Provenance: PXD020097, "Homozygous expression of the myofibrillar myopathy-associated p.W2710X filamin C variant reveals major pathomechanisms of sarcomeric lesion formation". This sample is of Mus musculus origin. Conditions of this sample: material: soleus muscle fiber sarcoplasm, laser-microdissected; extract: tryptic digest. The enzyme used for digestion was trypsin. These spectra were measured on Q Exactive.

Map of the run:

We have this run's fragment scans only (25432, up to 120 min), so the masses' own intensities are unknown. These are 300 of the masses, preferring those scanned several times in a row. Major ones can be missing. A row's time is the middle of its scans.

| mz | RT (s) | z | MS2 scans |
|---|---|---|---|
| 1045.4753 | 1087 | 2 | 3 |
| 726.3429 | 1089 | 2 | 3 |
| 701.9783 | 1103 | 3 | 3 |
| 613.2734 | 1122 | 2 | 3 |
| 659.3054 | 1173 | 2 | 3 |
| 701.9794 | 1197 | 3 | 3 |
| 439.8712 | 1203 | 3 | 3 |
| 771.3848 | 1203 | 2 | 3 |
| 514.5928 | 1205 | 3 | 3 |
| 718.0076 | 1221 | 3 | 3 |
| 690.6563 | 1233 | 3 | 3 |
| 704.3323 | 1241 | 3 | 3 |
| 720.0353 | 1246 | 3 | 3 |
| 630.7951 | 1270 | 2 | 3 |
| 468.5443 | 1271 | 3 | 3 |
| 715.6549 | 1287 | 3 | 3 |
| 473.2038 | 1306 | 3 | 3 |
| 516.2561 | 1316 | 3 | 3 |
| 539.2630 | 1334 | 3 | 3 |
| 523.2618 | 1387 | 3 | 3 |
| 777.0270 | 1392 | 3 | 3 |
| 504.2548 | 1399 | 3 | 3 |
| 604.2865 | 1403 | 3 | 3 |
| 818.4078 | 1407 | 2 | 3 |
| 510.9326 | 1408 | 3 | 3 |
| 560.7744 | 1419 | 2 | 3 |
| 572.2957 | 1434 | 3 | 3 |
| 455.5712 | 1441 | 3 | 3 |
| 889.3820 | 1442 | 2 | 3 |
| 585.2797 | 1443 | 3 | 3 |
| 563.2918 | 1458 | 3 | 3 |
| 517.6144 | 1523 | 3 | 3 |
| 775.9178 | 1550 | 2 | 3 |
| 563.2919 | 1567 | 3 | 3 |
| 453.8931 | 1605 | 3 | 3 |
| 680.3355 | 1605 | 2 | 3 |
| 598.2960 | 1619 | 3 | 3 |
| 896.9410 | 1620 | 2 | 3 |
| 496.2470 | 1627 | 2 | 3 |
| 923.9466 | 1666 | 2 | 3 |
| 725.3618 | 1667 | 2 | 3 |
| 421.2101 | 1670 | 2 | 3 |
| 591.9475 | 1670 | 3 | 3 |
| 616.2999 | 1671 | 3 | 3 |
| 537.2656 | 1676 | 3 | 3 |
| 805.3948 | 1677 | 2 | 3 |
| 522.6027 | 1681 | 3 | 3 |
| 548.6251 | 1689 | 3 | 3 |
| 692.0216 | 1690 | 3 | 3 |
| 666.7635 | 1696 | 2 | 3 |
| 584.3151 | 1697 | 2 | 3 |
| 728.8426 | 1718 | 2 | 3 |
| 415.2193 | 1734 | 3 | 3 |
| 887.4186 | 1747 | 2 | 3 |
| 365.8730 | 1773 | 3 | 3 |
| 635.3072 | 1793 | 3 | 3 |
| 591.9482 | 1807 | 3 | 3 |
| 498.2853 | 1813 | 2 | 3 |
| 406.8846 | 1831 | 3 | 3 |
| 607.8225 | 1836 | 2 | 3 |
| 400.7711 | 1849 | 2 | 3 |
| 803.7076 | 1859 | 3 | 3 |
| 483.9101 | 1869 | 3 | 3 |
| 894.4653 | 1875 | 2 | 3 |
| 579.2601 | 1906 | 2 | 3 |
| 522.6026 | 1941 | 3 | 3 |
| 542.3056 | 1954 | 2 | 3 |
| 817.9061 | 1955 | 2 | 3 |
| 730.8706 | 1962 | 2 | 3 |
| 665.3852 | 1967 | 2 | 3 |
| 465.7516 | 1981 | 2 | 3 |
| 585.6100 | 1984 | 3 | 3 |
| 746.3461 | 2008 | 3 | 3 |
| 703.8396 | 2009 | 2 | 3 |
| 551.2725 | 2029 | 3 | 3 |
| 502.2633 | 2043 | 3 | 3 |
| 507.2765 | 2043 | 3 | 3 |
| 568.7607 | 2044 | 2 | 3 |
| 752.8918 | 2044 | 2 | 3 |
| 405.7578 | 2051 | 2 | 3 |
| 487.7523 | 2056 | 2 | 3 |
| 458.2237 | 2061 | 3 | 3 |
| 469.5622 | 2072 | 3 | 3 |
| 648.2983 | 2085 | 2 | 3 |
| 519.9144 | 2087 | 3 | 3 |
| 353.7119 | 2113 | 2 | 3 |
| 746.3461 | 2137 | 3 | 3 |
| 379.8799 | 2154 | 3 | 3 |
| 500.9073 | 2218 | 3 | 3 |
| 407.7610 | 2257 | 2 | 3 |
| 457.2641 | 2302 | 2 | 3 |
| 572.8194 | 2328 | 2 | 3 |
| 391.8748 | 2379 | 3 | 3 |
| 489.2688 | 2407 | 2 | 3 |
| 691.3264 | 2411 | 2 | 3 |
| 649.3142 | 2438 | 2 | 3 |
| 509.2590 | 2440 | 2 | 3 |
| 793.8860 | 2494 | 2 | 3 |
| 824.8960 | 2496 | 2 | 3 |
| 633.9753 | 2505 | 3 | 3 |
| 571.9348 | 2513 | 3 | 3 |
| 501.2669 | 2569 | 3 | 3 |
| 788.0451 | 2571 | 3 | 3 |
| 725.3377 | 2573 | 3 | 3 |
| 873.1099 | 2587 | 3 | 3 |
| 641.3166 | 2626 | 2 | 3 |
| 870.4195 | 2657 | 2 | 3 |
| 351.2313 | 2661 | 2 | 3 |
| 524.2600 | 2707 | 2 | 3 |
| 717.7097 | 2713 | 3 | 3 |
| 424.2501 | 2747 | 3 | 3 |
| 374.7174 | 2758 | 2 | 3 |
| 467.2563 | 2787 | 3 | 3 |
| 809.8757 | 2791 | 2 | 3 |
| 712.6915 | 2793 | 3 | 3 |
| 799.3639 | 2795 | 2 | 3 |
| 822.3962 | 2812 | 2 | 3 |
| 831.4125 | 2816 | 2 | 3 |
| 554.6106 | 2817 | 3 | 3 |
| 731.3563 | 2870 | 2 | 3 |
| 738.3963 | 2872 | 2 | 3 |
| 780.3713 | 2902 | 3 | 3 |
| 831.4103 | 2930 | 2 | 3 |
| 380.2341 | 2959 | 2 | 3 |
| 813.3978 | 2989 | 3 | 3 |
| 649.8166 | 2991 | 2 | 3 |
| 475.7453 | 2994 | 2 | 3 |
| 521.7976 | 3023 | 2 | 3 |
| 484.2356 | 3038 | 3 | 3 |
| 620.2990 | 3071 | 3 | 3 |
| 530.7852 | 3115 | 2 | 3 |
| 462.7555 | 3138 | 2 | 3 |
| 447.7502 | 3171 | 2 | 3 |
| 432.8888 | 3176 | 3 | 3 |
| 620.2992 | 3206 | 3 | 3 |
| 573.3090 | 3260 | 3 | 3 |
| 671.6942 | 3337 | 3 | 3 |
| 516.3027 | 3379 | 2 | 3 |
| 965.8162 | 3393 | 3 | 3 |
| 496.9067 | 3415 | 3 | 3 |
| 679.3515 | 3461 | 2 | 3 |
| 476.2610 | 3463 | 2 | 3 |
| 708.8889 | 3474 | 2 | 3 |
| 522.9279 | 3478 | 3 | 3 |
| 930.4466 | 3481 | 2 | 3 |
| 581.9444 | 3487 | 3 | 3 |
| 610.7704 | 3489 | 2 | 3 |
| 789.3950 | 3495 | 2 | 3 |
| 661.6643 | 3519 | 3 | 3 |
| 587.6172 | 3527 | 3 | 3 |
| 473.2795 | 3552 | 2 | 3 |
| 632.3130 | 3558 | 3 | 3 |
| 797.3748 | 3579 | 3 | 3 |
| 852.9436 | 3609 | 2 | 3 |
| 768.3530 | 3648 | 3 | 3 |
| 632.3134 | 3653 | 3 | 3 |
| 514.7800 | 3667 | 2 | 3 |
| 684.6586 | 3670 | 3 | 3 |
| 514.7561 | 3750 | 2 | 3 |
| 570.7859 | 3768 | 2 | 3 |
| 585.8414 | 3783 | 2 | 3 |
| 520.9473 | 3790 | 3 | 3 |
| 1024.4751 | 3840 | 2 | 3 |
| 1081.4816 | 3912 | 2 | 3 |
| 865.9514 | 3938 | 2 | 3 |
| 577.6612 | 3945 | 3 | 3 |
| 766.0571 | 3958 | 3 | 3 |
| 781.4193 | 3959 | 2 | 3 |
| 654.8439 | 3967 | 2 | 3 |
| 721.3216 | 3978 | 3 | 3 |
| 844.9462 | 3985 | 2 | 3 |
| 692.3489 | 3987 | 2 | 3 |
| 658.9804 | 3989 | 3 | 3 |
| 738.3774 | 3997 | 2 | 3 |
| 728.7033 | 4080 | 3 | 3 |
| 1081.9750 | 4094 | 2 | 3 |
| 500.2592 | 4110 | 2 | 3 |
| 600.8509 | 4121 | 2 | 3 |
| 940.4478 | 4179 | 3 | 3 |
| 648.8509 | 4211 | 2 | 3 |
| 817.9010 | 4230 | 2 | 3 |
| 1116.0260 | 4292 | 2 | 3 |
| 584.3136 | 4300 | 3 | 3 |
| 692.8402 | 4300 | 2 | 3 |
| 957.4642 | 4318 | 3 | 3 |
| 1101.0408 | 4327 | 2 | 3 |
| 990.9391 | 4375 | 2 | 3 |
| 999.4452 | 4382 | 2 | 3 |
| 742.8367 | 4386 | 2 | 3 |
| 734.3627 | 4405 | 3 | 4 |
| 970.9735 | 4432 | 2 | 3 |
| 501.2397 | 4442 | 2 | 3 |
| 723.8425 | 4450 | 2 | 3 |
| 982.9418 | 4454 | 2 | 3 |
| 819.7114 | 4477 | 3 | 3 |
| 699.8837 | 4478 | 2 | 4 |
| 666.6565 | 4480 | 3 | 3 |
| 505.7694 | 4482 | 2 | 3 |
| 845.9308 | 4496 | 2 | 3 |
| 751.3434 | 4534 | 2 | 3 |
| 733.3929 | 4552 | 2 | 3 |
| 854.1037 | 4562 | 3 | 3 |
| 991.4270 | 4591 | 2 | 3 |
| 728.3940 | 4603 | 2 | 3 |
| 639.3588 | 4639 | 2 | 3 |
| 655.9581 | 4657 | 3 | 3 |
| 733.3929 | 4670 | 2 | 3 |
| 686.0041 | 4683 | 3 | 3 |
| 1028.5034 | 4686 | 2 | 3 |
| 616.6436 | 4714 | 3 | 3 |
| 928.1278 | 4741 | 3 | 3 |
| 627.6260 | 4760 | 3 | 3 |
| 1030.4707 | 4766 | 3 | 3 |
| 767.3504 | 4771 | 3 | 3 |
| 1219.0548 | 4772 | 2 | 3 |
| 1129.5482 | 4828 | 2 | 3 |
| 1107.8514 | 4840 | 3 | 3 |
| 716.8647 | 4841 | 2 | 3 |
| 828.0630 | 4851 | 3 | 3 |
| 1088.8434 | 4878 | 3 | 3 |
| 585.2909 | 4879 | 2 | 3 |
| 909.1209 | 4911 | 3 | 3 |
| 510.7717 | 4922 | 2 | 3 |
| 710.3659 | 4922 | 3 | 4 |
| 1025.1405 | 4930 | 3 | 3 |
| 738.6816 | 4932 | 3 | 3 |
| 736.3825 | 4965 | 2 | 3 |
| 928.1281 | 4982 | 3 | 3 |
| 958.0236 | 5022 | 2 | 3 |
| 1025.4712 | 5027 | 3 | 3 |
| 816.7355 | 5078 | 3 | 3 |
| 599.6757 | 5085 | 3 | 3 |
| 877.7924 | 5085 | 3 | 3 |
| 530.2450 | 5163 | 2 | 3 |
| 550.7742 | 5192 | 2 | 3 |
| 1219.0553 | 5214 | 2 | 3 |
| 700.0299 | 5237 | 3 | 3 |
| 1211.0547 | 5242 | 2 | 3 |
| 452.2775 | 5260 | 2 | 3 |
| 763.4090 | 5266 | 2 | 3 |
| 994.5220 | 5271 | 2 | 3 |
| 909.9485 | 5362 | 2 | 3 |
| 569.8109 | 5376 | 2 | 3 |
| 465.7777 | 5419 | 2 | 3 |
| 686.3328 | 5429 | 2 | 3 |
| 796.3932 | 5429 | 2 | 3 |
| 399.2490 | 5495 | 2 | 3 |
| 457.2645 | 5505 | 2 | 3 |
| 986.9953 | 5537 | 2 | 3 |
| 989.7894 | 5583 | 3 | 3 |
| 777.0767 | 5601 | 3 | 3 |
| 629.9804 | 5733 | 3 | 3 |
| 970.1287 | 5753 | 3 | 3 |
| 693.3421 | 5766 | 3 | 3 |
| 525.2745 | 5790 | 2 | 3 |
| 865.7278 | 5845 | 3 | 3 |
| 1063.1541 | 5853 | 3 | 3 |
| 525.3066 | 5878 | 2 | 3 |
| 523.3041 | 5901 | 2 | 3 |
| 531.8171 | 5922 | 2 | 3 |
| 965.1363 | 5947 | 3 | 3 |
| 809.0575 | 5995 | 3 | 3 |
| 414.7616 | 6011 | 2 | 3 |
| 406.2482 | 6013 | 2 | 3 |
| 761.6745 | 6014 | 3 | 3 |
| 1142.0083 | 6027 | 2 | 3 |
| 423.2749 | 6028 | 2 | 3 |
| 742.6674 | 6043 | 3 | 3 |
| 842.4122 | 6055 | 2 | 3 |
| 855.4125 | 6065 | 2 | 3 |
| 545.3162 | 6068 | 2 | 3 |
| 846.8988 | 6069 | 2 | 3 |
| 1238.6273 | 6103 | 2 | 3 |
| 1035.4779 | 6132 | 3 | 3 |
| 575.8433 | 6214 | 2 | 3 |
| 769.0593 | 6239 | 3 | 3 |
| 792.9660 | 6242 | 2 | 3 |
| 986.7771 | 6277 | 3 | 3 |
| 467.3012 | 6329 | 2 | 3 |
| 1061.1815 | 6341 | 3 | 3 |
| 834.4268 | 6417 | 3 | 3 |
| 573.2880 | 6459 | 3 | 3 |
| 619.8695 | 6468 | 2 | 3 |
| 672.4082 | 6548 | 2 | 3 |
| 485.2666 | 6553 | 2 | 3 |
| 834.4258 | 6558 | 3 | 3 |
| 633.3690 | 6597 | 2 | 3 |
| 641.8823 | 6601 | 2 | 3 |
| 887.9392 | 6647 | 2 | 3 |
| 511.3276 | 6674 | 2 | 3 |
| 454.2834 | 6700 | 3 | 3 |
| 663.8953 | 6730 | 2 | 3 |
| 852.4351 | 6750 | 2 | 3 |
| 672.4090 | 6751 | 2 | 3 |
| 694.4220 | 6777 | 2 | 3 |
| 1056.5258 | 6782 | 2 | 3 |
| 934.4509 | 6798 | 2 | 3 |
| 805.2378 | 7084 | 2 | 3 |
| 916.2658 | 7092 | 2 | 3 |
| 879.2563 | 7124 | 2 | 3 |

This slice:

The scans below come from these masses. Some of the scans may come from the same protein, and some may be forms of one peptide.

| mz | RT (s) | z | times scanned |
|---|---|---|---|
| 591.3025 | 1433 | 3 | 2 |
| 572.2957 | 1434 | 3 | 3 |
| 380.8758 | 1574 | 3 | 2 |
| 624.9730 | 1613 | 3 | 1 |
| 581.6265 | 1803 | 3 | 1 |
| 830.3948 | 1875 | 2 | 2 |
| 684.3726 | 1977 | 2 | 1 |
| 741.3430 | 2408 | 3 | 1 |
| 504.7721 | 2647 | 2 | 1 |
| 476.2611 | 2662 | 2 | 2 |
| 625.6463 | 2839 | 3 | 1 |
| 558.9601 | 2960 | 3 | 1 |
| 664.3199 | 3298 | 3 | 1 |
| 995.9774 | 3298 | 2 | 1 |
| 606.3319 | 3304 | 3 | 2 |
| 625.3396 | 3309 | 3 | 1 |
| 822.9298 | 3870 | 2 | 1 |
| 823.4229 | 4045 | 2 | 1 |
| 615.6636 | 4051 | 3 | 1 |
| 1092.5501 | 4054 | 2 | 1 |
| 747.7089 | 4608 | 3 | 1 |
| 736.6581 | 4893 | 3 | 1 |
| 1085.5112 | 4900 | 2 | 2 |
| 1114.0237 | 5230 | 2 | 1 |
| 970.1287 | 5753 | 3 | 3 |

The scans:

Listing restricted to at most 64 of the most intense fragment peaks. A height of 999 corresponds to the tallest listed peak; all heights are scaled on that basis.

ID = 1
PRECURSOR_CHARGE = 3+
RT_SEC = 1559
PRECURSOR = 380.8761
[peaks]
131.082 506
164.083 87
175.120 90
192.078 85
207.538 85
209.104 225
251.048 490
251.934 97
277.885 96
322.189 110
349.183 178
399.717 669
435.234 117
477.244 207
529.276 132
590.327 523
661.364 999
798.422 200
Putative peptide: SALAHALQSSR [0.99]
From: Myosin-1 (Myh1, Q5SX40)
Identified fragments: 131.082 a2; 175.120 y1; 209.104 AH internal; 322.189 LAH internal; 349.183 y3; 399.717 y7^2; 435.234 y8^2; 477.244 y4; 590.327 y5; 661.364 y6; 798.422 y7

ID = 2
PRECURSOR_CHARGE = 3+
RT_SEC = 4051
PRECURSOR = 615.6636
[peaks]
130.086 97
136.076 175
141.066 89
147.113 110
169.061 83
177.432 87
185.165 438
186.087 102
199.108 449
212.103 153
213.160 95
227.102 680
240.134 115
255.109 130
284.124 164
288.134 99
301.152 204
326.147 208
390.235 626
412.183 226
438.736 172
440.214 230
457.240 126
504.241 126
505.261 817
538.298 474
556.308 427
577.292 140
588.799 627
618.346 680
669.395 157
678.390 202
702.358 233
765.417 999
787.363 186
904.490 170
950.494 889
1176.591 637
Putative peptide: VLNASAIPEGQFIDSK[Formyl]K [0.90]
From: Myosin-1 (Myh1, Q5SX40) (or a close relative)
Identified fragments: 130.086 y1-NH3; 147.113 y1; 185.165 a2; 186.087 NA internal; 199.108 PE-CO internal; 213.160 b2; 227.102 PE internal; 284.124 PEG internal; 390.235 y3; 412.183 PEGQ internal; 505.261 y4; 538.298 b6-H2O; 556.308 b6; 588.799 y10^2; 618.346 y5; 669.395 b7; 765.417 y6; 950.494 y8; 1176.591 y10

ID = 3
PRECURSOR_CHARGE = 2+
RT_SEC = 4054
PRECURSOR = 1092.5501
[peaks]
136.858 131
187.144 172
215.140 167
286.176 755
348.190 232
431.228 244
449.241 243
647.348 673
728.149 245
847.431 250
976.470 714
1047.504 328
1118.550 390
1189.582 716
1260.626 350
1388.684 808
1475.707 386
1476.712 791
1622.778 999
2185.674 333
Putative peptide: TLAYLFSGAAAAAEAESGGGGGKK [0.99]
From: Myosin-1 (Myh1, Q5SX40)
Identified fragments: 187.144 a2; 215.140 b2; 286.176 b3; 348.190 LAY internal; 431.228 b4-H2O; 449.241 b4; 647.348 y8; 847.431 y10; 976.470 y11; 1047.504 y12; 1118.550 y13; 1189.582 y14; 1260.626 y15; 1388.684 y17; 1475.707 y18; 1622.778 y19

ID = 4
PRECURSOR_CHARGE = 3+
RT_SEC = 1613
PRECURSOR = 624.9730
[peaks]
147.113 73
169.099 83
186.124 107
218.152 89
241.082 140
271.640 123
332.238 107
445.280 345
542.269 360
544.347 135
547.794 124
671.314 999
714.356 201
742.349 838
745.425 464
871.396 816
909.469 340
Putative peptide: [Carbamidomethyl]-RQAEEAEEQSNVNLAK [0.70]
From: Myosin-1 (Myh1, Q5SX40) (or a close relative), if the peptide is right
Identified fragments: 147.113 y1; 218.152 y2; 271.640 b4^2; 445.280 y4; 542.269 b4; 544.347 y5; 671.314 b5; 714.356 a6; 742.349 b6; 745.425 y7; 871.396 b7

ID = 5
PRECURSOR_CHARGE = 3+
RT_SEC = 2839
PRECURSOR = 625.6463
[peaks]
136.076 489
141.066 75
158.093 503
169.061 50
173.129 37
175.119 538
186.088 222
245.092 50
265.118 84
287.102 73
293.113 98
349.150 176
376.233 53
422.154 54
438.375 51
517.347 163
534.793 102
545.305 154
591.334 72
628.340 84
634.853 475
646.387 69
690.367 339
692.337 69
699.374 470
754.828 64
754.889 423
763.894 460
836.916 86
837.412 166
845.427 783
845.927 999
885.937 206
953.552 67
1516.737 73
Putative peptide: NAYEESLDH[Carbamidomethyl]LETLKR [0.70]
From: Myosin-1 (Myh1, Q5SX40), if the peptide is right
Identified fragments: 136.076 immonium Y; 158.093 a2; 169.061 b2-NH3; 175.119 y1; 186.088 b2; 265.118 YE-CO internal; 293.113 YE internal; 349.150 b3; 422.154 YEE internal; 517.347 y4; 534.793 y8^2; 591.334 y9^2; 634.853 y10^2; 646.387 y5; 690.367 y11-H2O^2; 699.374 y11^2; 754.889 y12-H2O^2; 763.894 y12^2; 836.916 y13-NH3^2; 837.412 y13-NH3^2 isotope; 845.427 y13^2; 845.927 y13^2 isotope; 953.552 y7

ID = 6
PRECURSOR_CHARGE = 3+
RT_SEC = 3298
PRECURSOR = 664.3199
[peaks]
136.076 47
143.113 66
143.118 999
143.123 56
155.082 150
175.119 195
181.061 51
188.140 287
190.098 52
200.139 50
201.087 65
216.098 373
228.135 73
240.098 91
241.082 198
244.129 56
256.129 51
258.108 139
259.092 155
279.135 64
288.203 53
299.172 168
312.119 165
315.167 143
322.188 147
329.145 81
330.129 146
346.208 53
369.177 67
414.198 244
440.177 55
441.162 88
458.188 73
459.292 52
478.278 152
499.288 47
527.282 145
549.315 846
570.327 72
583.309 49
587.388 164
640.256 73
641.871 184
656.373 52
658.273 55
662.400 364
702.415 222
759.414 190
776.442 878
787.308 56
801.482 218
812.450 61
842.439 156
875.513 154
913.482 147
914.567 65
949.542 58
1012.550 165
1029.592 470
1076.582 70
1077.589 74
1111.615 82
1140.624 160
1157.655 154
Putative peptide: QAEEAEEQSNVNLAK[Formyl]FR [0.80]; QEAEAEEQSNVNLAK[Formyl]FR [0.10]
These differ by one swap of neighbours.
From: Myosin-1 (Myh1, Q5SX40) (or a close relative), if the peptide is right
Identified fragments (top candidate): 175.119 y1; 299.172 NLA internal; 312.119 b3-NH3; 322.188 y2; 329.145 b3; 330.129 AEE internal; 440.177 b4-H2O; 441.162 b4-NH3; 458.188 b4; 478.278 y3; 549.315 y4; 640.256 b6-H2O; 658.273 b6; 662.400 y5; 759.414 y6-NH3; 776.442 y6; 787.308 b7; 875.513 y7; 1076.582 y9; 1077.589 y9 isotope

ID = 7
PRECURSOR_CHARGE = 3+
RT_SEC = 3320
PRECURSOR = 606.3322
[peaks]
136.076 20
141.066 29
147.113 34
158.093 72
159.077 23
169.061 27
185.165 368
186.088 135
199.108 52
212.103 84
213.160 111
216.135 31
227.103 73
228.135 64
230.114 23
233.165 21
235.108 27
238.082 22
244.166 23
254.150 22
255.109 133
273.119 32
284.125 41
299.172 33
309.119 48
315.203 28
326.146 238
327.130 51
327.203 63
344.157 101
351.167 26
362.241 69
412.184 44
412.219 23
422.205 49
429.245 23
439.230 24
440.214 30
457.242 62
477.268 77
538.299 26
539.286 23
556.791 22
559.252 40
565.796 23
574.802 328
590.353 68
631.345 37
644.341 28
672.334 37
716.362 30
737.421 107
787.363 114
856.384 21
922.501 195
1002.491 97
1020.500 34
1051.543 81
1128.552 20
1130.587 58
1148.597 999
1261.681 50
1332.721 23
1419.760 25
Compared with scan 2, this peptide measures about 27.99 Da lighter. Shared peaks include scan 2's b2 and y1. Moved by the same mass: scan 2's y3 to 362.241, y4 to 477.268, y5 to 590.353, y6 to 737.421, y8 to 922.501.
Putative peptide: VLNASAIPEGQFIDSKK [0.99]
From: Myosin-1 (Myh1, Q5SX40) (or a close relative)
Identified fragments: 141.066 AS-H2O internal; 147.113 y1; 158.093 NA-CO internal; 159.077 AS internal; 185.165 a2; 186.088 NA internal; 199.108 PE-CO internal; 212.103 ASA-H2O internal; 213.160 b2; 216.135 SK internal; 227.103 PE internal; 228.135 LN internal; 230.114 ASA internal; 255.109 NAS-H2O internal; 273.119 NAS internal; 284.125 PEG internal; 299.172 LNA internal; 327.203 b3; 344.157 NASA internal; 362.241 y3; 412.184 PEGQ internal; 477.268 y4; 538.299 b6-H2O; 539.286 b6-NH3; 559.252 PEGQF internal; 565.796 y10-H2O^2; 574.802 y10^2; 590.353 y5; 631.345 y11^2; 672.334 PEGQFI internal; 737.421 y6; 922.501 y8; 1051.543 y9; 1130.587 y10-H2O; 1148.597 y10; 1261.681 y11; 1332.721 y12; 1419.760 y13

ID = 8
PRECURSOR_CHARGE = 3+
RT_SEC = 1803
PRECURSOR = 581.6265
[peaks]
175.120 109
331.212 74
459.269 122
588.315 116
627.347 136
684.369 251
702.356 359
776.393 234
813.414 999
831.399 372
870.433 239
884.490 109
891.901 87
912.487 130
Putative peptide: VRELEGEVENEQK[Formyl]R [0.90]
From: Myosin-1 (Myh1, Q5SX40) (or a close relative)
Identified fragments: 175.120 y1; 331.212 y2; 459.269 y3; 588.315 y4; 627.347 b5; 684.369 b6; 702.356 y5; 813.414 b7; 831.399 y6; 884.490 a8; 912.487 b8

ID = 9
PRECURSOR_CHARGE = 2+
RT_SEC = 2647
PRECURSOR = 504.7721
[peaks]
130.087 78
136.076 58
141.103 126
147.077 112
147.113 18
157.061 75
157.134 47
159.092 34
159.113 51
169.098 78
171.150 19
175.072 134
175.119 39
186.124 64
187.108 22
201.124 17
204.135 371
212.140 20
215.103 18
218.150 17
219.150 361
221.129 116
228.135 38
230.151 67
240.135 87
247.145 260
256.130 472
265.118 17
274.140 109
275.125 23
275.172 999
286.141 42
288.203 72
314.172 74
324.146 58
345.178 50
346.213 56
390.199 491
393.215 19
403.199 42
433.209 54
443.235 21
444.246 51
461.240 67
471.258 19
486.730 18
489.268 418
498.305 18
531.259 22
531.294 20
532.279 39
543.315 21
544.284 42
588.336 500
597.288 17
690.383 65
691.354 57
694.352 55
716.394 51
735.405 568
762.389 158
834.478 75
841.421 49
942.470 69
Putative peptide: SSVFVVDAK[Carbamidomethyl] [0.75]
From: Myosin-1 (Myh1, Q5SX40) (or a close relative), if the peptide is right
Identified fragments: 147.077 a2; 157.061 b2-H2O; 175.072 b2; 186.124 y1-H2O; 187.108 y1-NH3; 204.135 y1; 215.103 VD internal; 219.150 VF-CO internal; 247.145 VF internal; 256.130 b3-H2O; 274.140 b3; 275.172 y2; 286.141 VDA internal; 314.172 VVD internal; 346.213 VFV internal; 390.199 y3; 403.199 b4-H2O; 461.240 FVVD internal; 471.258 y4-H2O; 489.268 y4; 588.336 y5; 735.405 y6; 834.478 y7

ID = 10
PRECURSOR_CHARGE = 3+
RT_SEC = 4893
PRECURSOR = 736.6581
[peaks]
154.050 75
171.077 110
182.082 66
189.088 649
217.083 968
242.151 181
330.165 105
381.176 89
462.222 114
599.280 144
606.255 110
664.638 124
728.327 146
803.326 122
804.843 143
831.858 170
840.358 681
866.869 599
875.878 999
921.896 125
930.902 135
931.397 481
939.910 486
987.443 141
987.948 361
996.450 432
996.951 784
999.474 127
Putative peptide: SELQAALEEAEASLEHEEGK and a calcium ion in place of two protons (+37.947 Da), position not fixed by the fragments [0.40]
From: Myosin-1 (Myh1, Q5SX40), if the peptide is right
Identified fragments: 189.088 a2; 217.083 b2; 242.151 LQ internal; 330.165 b3; 462.222 y4; 599.280 y5; 664.638 y18^3; 728.327 y6; 804.843 y14^2; 831.858 y15-NH3^2; 840.358 y15^2; 866.869 y16-H2O^2; 875.878 y16^2; 930.902 y17-H2O^2; 931.397 y17-NH3^2; 939.910 y17^2; 987.443 y18-H2O^2; 987.948 y18-NH3^2; 996.450 y18^2; 996.951 y18^2 isotope; 999.474 y9

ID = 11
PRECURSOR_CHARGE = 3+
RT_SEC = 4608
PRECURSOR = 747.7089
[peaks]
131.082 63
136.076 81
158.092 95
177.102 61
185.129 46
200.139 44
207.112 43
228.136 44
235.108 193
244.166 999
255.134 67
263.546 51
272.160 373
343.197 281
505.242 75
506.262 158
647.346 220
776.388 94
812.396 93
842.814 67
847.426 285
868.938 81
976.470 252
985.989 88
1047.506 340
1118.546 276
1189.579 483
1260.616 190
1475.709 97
Against scan 3, the neutral mass is about 57.02 Da heavier. Recurring here: that scan's y8, y10, y11, y12, y13, y14, y15 and y18. Moved by the same mass: scan 3's b2 to 272.160, b3 to 343.197, b4 to 506.262.
Putative peptide: [Carbamidomethyl]-TLAYLFSGAAAAAEAESGGGGGKK [0.70]
From: Myosin-1 (Myh1, Q5SX40), if the peptide is right
Identified fragments: 131.082 a1; 136.076 immonium Y; 185.129 LA internal; 207.112 AY-CO internal; 235.108 AY internal; 244.166 a2; 272.160 b2; 343.197 b3; 506.262 b4; 647.346 y8; 776.388 y9; 847.426 y10; 976.470 y11; 1047.506 y12; 1118.546 y13; 1189.579 y14; 1260.616 y15; 1475.709 y18

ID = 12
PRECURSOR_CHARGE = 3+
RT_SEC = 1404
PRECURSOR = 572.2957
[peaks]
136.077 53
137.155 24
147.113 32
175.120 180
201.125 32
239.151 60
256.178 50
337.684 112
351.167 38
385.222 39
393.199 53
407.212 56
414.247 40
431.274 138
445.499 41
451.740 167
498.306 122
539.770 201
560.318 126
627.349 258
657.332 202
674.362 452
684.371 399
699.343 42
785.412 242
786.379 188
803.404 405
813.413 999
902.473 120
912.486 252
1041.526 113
Against scan 8, the neutral mass is about 27.99 Da lighter. The peaks in common include that scan's b5, b6, b7, b8 and y1. Moved by the same mass: scan 8's y3 to 431.274, y4 to 560.318, y5 to 674.362, y6 to 803.404.
Putative peptide: VRELEGEVENEQKR [0.98]
From: Myosin-1 (Myh1, Q5SX40) (or a close relative)
Identified fragments: 175.120 y1; 239.151 b2-NH3; 256.178 b2; 337.684 y5^2; 385.222 b3; 393.199 y6-H2O^2; 407.212 b7^2; 414.247 y3-NH3; 431.274 y3; 451.740 y7^2; 498.306 b4; 560.318 y4; 627.349 b5; 657.332 y5-NH3; 674.362 y5; 684.371 b6; 786.379 y6-NH3; 803.404 y6; 813.413 b7; 902.473 y7; 912.486 b8; 1041.526 b9

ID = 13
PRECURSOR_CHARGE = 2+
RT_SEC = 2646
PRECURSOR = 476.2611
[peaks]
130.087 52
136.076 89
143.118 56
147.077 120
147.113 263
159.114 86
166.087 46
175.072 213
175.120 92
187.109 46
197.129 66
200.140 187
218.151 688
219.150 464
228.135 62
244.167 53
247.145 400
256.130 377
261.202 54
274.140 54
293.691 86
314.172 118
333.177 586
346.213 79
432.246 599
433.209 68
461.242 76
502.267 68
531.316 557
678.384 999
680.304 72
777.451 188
Putative peptide: SSVFVVDAK [0.99]
From: Myosin-1 (Myh1, Q5SX40) (or a close relative)
Identified fragments: 130.087 y1-NH3; 147.077 a2; 147.113 y1; 159.114 SV-CO internal; 175.072 b2; 187.109 SV internal; 200.140 y2-H2O; 218.151 y2; 219.150 VF-CO internal; 247.145 VF internal; 256.130 b3-H2O; 274.140 b3; 314.172 VVD internal; 333.177 y3; 346.213 VFV internal; 432.246 y4; 461.242 FVVD internal; 502.267 b5-H2O; 531.316 y5; 678.384 y6; 777.451 y7

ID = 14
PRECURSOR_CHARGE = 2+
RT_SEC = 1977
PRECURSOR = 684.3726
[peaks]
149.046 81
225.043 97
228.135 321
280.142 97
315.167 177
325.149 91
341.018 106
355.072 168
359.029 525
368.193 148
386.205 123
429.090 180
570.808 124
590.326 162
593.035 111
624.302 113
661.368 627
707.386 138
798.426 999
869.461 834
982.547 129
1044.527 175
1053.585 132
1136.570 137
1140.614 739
Relative to scan 1, the neutral mass is about 227.12 Da heavier. The peaks in common include that scan's y5, y6 and y7.
Putative peptide: AK[Formyl]SALAHALQSSR [0.70]; [Formyl]-AKSALAHALQSSR [0.20]
These differ only in where the modification sits.
From: Myosin-1 (Myh1, Q5SX40)
Identified fragments (top candidate): 228.135 b2; 280.142 AHA internal; 315.167 b3; 368.193 b4-H2O; 386.205 b4; 570.808 y11^2; 590.326 y5; 661.368 y6; 707.386 b7; 798.426 y7; 869.461 y8; 982.547 y9; 1053.585 y10; 1140.614 y11

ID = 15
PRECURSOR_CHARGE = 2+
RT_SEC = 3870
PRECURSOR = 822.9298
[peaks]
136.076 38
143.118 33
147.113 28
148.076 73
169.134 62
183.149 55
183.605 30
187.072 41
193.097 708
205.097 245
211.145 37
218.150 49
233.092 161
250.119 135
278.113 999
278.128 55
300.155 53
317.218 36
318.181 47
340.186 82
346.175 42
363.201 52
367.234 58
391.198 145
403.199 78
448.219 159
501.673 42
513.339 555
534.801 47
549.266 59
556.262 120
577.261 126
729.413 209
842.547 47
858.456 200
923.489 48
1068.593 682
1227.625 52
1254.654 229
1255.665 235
Putative peptide: unidentified

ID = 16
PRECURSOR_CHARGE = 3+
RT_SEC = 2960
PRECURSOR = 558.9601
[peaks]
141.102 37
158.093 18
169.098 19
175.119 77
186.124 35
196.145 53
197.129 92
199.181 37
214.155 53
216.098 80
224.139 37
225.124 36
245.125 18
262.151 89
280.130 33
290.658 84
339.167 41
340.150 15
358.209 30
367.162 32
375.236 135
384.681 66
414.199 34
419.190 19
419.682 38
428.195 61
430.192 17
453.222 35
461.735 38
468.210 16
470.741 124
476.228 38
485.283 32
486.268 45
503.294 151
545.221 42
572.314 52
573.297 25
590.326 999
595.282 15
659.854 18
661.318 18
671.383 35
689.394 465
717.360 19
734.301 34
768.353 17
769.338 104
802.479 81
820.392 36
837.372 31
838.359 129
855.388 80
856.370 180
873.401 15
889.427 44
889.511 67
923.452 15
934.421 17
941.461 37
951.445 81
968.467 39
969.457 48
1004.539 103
Putative peptide: QLDEK[Carbamidomethyl]DSLVSQLSR [0.65]; QLDE[Carbamidomethyl]KDSLVSQLSR [0.10]
These differ only in where the modification sits.
From: Myosin-1 (Myh1, Q5SX40), if the peptide is right
Identified fragments (top candidate): 158.093 y1-NH3; 175.119 y1; 214.155 a2; 216.098 SQ internal; 224.139 b2-H2O; 225.124 b2-NH3; 245.125 y2-NH3; 262.151 y2; 339.167 b3-H2O; 340.150 b3-NH3; 358.209 y3-NH3; 375.236 y3; 384.681 b6-H2O^2; 428.195 b7-H2O^2; 430.192 DEK[Carbamidomethyl] internal; 468.210 b4-H2O; 485.283 y4-H2O; 486.268 y4-NH3; 503.294 y4; 545.221 DEK[Carbamidomethyl]D internal; 572.314 y5-H2O; 573.297 y5-NH3; 590.326 y5; 659.854 y11^2; 671.383 y6-H2O; 689.394 y6; 717.360 y12^2; 768.353 b6-H2O; 769.338 b6-NH3; 802.479 y7; 855.388 b7-H2O; 856.370 b7-NH3; 873.401 b7; 889.511 y8; 968.467 b8-H2O; 969.457 b8-NH3; 1004.539 y9

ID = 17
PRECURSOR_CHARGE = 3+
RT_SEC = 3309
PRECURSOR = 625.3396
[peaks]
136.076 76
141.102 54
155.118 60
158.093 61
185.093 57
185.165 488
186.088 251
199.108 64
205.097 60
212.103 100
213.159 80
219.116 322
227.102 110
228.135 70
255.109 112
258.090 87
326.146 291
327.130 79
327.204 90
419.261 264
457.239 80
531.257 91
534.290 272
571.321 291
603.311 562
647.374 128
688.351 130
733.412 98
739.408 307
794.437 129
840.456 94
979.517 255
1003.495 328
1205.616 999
Compared with scan 7, the neutral mass is about 57.02 Da heavier. The peaks in common include that scan's b2 and b3. Shifted by that mass: that scan's y3 to 419.261, y4 to 534.290, y5 to 647.374, y6 to 794.437, y8 to 979.517.
Putative peptide: VLNASAIPEGQFIDSK[Carbamidomethyl]K [0.65]; VLNASAIPEGQFIDSKK[Carbamidomethyl] [0.10]
These differ only in where the modification sits.
From: Myosin-1 (Myh1, Q5SX40) (or a close relative), if the peptide is right
Identified fragments (top candidate): 158.093 NA-CO internal; 185.165 a2; 186.088 NA internal; 199.108 PE-CO internal; 213.159 b2; 227.102 PE internal; 228.135 LN internal; 327.204 b3; 419.261 y3; 534.290 y4; 603.311 y10^2; 647.374 y5; 794.437 y6; 979.517 y8; 1205.616 y10

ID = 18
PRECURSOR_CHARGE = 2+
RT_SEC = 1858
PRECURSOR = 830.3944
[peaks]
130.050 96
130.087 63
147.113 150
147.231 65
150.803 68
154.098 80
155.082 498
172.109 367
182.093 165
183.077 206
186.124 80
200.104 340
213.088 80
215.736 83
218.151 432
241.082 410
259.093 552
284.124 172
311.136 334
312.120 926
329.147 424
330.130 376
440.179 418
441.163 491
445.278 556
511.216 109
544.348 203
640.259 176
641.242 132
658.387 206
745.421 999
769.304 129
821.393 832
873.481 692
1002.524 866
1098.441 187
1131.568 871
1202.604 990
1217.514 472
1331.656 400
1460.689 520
Putative peptide: QAEEAEEQSNVNLAK [0.99]
From: Myosin-1 (Myh1, Q5SX40) (or a close relative)
Identified fragments: 130.087 y1-NH3; 147.113 y1; 172.109 a2; 182.093 b2-H2O; 183.077 b2-NH3; 200.104 b2; 218.151 y2; 241.082 EE-H2O internal; 259.093 EE internal; 311.136 b3-H2O; 312.120 b3-NH3; 329.147 b3; 330.130 AEE internal; 440.179 b4-H2O; 441.163 b4-NH3; 445.278 y4; 511.216 b5-H2O; 544.348 y5; 640.259 b6-H2O; 641.242 b6-NH3; 658.387 y6; 745.421 y7; 769.304 b7-H2O; 821.393 precursor-H2O^2; 873.481 y8; 1002.524 y9; 1098.441 b10-H2O; 1131.568 y10; 1202.604 y11; 1331.656 y12; 1460.689 y13

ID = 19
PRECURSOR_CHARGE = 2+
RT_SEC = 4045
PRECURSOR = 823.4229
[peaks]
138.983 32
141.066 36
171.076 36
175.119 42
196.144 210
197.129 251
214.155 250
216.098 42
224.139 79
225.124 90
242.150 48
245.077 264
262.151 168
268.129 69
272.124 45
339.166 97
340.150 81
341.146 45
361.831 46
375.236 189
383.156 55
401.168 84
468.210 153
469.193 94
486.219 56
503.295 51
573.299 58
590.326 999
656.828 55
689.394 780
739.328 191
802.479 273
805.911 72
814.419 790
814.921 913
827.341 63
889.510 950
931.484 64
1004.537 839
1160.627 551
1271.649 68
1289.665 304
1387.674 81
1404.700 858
Putative peptide: QLDEK[Formyl]DSLVSQLSR [0.90]
From: Myosin-1 (Myh1, Q5SX40)
Identified fragments: 175.119 y1; 214.155 a2; 216.098 SQ internal; 224.139 b2-H2O; 225.124 b2-NH3; 242.150 b2; 245.077 DE internal; 262.151 y2; 272.124 K[Formyl]D internal; 339.166 b3-H2O; 340.150 b3-NH3; 375.236 y3; 383.156 DEK[Formyl]-H2O internal; 401.168 DEK[Formyl] internal; 468.210 b4-H2O; 469.193 b4-NH3; 486.219 b4; 503.295 y4; 573.299 y5-NH3; 590.326 y5; 689.394 y6; 739.328 b6-H2O; 802.479 y7; 814.419 precursor-H2O^2; 814.921 precursor-H2O^2 isotope; 827.341 b7-NH3; 889.510 y8; 1004.537 y9; 1160.627 y10; 1271.649 y11-H2O; 1289.665 y11; 1387.674 y12-NH3; 1404.700 y12

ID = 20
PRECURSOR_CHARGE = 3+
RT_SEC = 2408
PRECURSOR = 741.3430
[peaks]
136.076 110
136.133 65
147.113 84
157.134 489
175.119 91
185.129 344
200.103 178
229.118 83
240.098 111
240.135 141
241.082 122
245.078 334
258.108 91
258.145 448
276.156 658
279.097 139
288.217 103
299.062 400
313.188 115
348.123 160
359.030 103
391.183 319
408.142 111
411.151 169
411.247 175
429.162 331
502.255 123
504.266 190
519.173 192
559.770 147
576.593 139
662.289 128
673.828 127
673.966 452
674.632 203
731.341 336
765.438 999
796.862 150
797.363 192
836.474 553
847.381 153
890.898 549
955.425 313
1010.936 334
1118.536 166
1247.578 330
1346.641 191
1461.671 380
Putative peptide: LAQESTMDVEN[Deamidated]DKQQLDEK [0.85]; LAQESTMDVENDKQ[Deamidated]QLDEK [0.05]; LAQESTMDVENDKQQ[Deamidated]LDEK [0.05]
These differ only in where the modification sits.
From: Myosin-1 (Myh1, Q5SX40)
Identified fragments (top candidate): 147.113 y1; 157.134 a2; 185.129 b2; 200.103 AQ internal; 229.118 VE internal; 240.098 QE-H2O internal; 245.078 EN[Deamidated] internal; 258.108 QE internal; 258.145 y2-H2O; 276.156 y2; 313.188 b3; 348.123 TMD internal; 391.183 y3; 502.255 y8^2; 504.266 y4; 559.770 y9^2; 673.828 y11^2; 731.341 y12^2; 796.862 y13^2; 797.363 y13^2 isotope; 847.381 y14^2; 890.898 y15^2; 955.425 y16^2; 1010.936 y17-NH3^2; 1118.536 y9; 1247.578 y10; 1346.641 y11; 1461.671 y12

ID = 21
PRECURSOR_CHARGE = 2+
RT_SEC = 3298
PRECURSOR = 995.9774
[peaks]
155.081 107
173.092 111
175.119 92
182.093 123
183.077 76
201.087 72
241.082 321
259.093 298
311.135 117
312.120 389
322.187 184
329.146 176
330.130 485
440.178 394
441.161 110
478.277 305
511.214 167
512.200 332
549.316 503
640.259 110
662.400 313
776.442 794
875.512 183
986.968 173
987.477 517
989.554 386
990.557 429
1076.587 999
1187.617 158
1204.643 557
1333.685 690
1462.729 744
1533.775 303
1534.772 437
Compared with scan 18, this peptide measures about 331.17 Da heavier. The peaks in common include that scan's b3. Shifted by that mass: that scan's y1 to 478.277 (y3 here), y2 to 549.316 (y4 here), y4 to 776.442 (y6 here), y5 to 875.512 (y7 here), y6 to 989.554 (y8 here).
Putative peptide: QAEEAEEQSNVNLAK[Formyl]FR [0.90]
From: Myosin-1 (Myh1, Q5SX40) (or a close relative)
Identified fragments: 173.092 AE-CO internal; 175.119 y1; 182.093 b2-H2O; 183.077 b2-NH3; 201.087 AE internal; 241.082 EE-H2O internal; 259.093 EE internal; 311.135 b3-H2O; 312.120 b3-NH3; 322.187 y2; 329.146 b3; 330.130 AEE internal; 440.178 b4-H2O; 441.161 b4-NH3; 478.277 y3; 511.214 b5-H2O; 512.200 b5-NH3; 549.316 y4; 640.259 b6-H2O; 662.400 y5; 776.442 y6; 875.512 y7; 986.968 precursor-H2O^2; 989.554 y8; 990.557 y8 isotope; 1076.587 y9; 1187.617 y10-NH3; 1204.643 y10; 1333.685 y11; 1462.729 y12; 1533.775 y13; 1534.772 y13 isotope

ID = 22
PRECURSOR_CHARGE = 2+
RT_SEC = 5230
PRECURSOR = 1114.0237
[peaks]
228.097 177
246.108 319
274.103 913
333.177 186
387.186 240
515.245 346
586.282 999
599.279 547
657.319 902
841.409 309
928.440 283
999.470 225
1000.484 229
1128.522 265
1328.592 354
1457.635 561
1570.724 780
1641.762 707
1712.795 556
Putative peptide: [Carbamidomethyl]-SELQAALEEAEASLEHEEGK [0.65]; SE[Carbamidomethyl]LQAALEEAEASLEHEEGK [0.10]
These differ only in where the modification sits.
From: Myosin-1 (Myh1, Q5SX40), if the peptide is right
Identified fragments (top candidate): 246.108 a2; 274.103 b2; 333.177 y3; 387.186 b3; 515.245 b4; 586.282 b5; 599.279 y5; 657.319 b6; 841.409 y7; 928.440 y8; 999.470 y9; 1128.522 y10; 1328.592 y12; 1457.635 y13; 1570.724 y14; 1641.762 y15; 1712.795 y16

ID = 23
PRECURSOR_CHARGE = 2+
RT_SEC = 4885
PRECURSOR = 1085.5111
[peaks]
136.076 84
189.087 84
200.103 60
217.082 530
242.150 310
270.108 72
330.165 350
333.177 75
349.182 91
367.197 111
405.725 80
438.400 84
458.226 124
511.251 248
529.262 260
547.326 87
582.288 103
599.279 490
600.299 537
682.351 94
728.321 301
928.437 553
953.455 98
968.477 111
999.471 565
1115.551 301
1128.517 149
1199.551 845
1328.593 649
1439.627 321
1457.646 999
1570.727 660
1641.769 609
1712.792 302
Putative peptide: SELQAALEEAEASLEHEEGK [0.99]
From: Myosin-1 (Myh1, Q5SX40)
Identified fragments: 189.087 a2; 200.103 QA internal; 217.082 b2; 242.150 LQ internal; 330.165 b3; 333.177 y3; 458.226 b4; 511.251 b5-H2O; 529.262 b5; 582.288 b6-H2O; 599.279 y5; 600.299 b6; 728.321 y6; 928.437 y8; 953.455 b9-H2O; 968.477 y18-H2O^2; 999.471 y9; 1128.517 y10; 1199.551 y11; 1328.593 y12; 1439.627 y13-H2O; 1457.646 y13; 1570.727 y14; 1641.769 y15; 1712.792 y16

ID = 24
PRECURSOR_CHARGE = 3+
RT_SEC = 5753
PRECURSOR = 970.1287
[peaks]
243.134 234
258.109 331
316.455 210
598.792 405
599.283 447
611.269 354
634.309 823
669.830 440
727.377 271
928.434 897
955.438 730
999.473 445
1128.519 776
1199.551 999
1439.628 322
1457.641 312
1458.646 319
Relative to scan 23, the neutral mass is about 738.36 Da heavier. Recurring here: that scan's y5, y8, y9, y10, y11 and y13. Shifted by that mass: scan 23's b2 to 955.438 (b8 here).
Putative peptide: [Gln->pyro-Glu]-QIEQEKSELQAALEEAEASLEHEEGK [0.90]
From: Myosin-1 (Myh1, Q5SX40)
Identified fragments: 243.134 IE internal; 258.109 EQ internal; 598.792 b10^2; 599.283 y5; 611.269 b5; 634.309 b11^2; 669.830 b12^2; 928.434 y8; 955.438 b8; 999.473 y9; 1128.519 y10; 1199.551 y11; 1439.628 y13-H2O; 1457.641 y13; 1458.646 y13 isotope

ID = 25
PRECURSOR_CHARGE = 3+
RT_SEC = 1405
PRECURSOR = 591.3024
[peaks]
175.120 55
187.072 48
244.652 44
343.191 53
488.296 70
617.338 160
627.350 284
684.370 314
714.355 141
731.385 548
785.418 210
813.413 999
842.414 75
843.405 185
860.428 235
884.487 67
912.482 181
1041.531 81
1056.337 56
Relative to scan 12, this peptide measures about 57.02 Da heavier. The peaks in common include scan 12's b5, b6, b7, b8, b9 and y1. Moved by the same mass: that scan's y3 to 488.296, y4 to 617.338, y5 to 731.385, y6 to 860.428.
Putative peptide: VRELEGEVENEQK[Carbamidomethyl]R [0.70]
From: Myosin-1 (Myh1, Q5SX40) (or a close relative), if the peptide is right
Identified fragments: 175.120 y1; 187.072 EG internal; 244.652 y3^2; 488.296 y3; 617.338 y4; 627.350 b5; 684.370 b6; 714.355 y5-NH3; 731.385 y5; 785.418 a7; 813.413 b7; 842.414 y6-H2O; 843.405 y6-NH3; 860.428 y6; 884.487 a8; 912.482 b8; 1041.531 b9

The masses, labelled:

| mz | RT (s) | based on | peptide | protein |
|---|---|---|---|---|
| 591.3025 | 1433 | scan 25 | VRELEGEVENEQK[Carbamidomethyl]R (uncertain) | Myh1 (or a close relative), if the peptide is right |
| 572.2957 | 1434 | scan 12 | VRELEGEVENEQKR | Myh1 (or a close relative) |
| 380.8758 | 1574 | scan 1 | SALAHALQSSR | Myh1 |
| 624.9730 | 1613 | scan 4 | [Carbamidomethyl]-RQAEEAEEQSNVNLAK (uncertain) | Myh1 (or a close relative), if the peptide is right |
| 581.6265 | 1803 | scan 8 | VRELEGEVENEQK[Formyl]R | Myh1 (or a close relative) |
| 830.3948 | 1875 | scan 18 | QAEEAEEQSNVNLAK | Myh1 (or a close relative) |
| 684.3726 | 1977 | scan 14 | AK[Formyl]SALAHALQSSR (site uncertain) | Myh1 |
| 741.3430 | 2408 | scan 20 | LAQESTMDVEN[Deamidated]DKQQLDEK (site uncertain) | Myh1 |
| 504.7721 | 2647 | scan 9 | SSVFVVDAK[Carbamidomethyl] (uncertain) | Myh1 (or a close relative), if the peptide is right |
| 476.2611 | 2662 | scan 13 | SSVFVVDAK | Myh1 (or a close relative) |
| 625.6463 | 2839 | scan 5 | NAYEESLDH[Carbamidomethyl]LETLKR (uncertain) | Myh1, if the peptide is right |
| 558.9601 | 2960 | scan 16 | QLDEK[Carbamidomethyl]DSLVSQLSR (uncertain) | Myh1, if the peptide is right |
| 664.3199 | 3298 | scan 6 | QAEEAEEQSNVNLAK[Formyl]FR (uncertain) | Myh1 (or a close relative), if the peptide is right |
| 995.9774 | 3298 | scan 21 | QAEEAEEQSNVNLAK[Formyl]FR | Myh1 (or a close relative) |
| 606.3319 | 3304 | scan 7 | VLNASAIPEGQFIDSKK | Myh1 (or a close relative) |
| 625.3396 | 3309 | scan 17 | VLNASAIPEGQFIDSK[Carbamidomethyl]K (uncertain) | Myh1 (or a close relative), if the peptide is right |
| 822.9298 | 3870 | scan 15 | unknown | - |
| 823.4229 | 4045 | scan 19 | QLDEK[Formyl]DSLVSQLSR | Myh1 |
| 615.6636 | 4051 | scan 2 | VLNASAIPEGQFIDSK[Formyl]K | Myh1 (or a close relative) |
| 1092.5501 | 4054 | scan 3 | TLAYLFSGAAAAAEAESGGGGGKK | Myh1 |
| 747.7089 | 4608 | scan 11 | [Carbamidomethyl]-TLAYLFSGAAAAAEAESGGGGGKK (uncertain) | Myh1, if the peptide is right |
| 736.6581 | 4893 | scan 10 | SELQAALEEAEASLEHEEGK and a calcium ion in place of two protons (+37.947 Da), position not fixed by the fragments (only a guess) | Myh1, if the peptide is right |
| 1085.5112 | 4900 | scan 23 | SELQAALEEAEASLEHEEGK | Myh1 |
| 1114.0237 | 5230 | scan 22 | [Carbamidomethyl]-SELQAALEEAEASLEHEEGK (uncertain) | Myh1, if the peptide is right |
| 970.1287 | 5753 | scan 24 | [Gln->pyro-Glu]-QIEQEKSELQAALEEAEASLEHEEGK | Myh1 |

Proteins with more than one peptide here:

- Scans 1, 2, 3, 7, 8, 12, 13, 14, 18, 19, 20, 21, 23 and 24: 12 peptides of Myosin-1 (Myh1, Q5SX40). These scans cover residues 36-44, 619-642, 731-747, 1068-1086, 1297-1310, 1332-1344, 1539-1564, 1826-1839 and 1888-1904 of its 1942 residues. 5 of the peptides could also come from a close relative. Scans 4, 5, 6, 9, 10, 11, 16, 17, 22 and 25 may belong here too.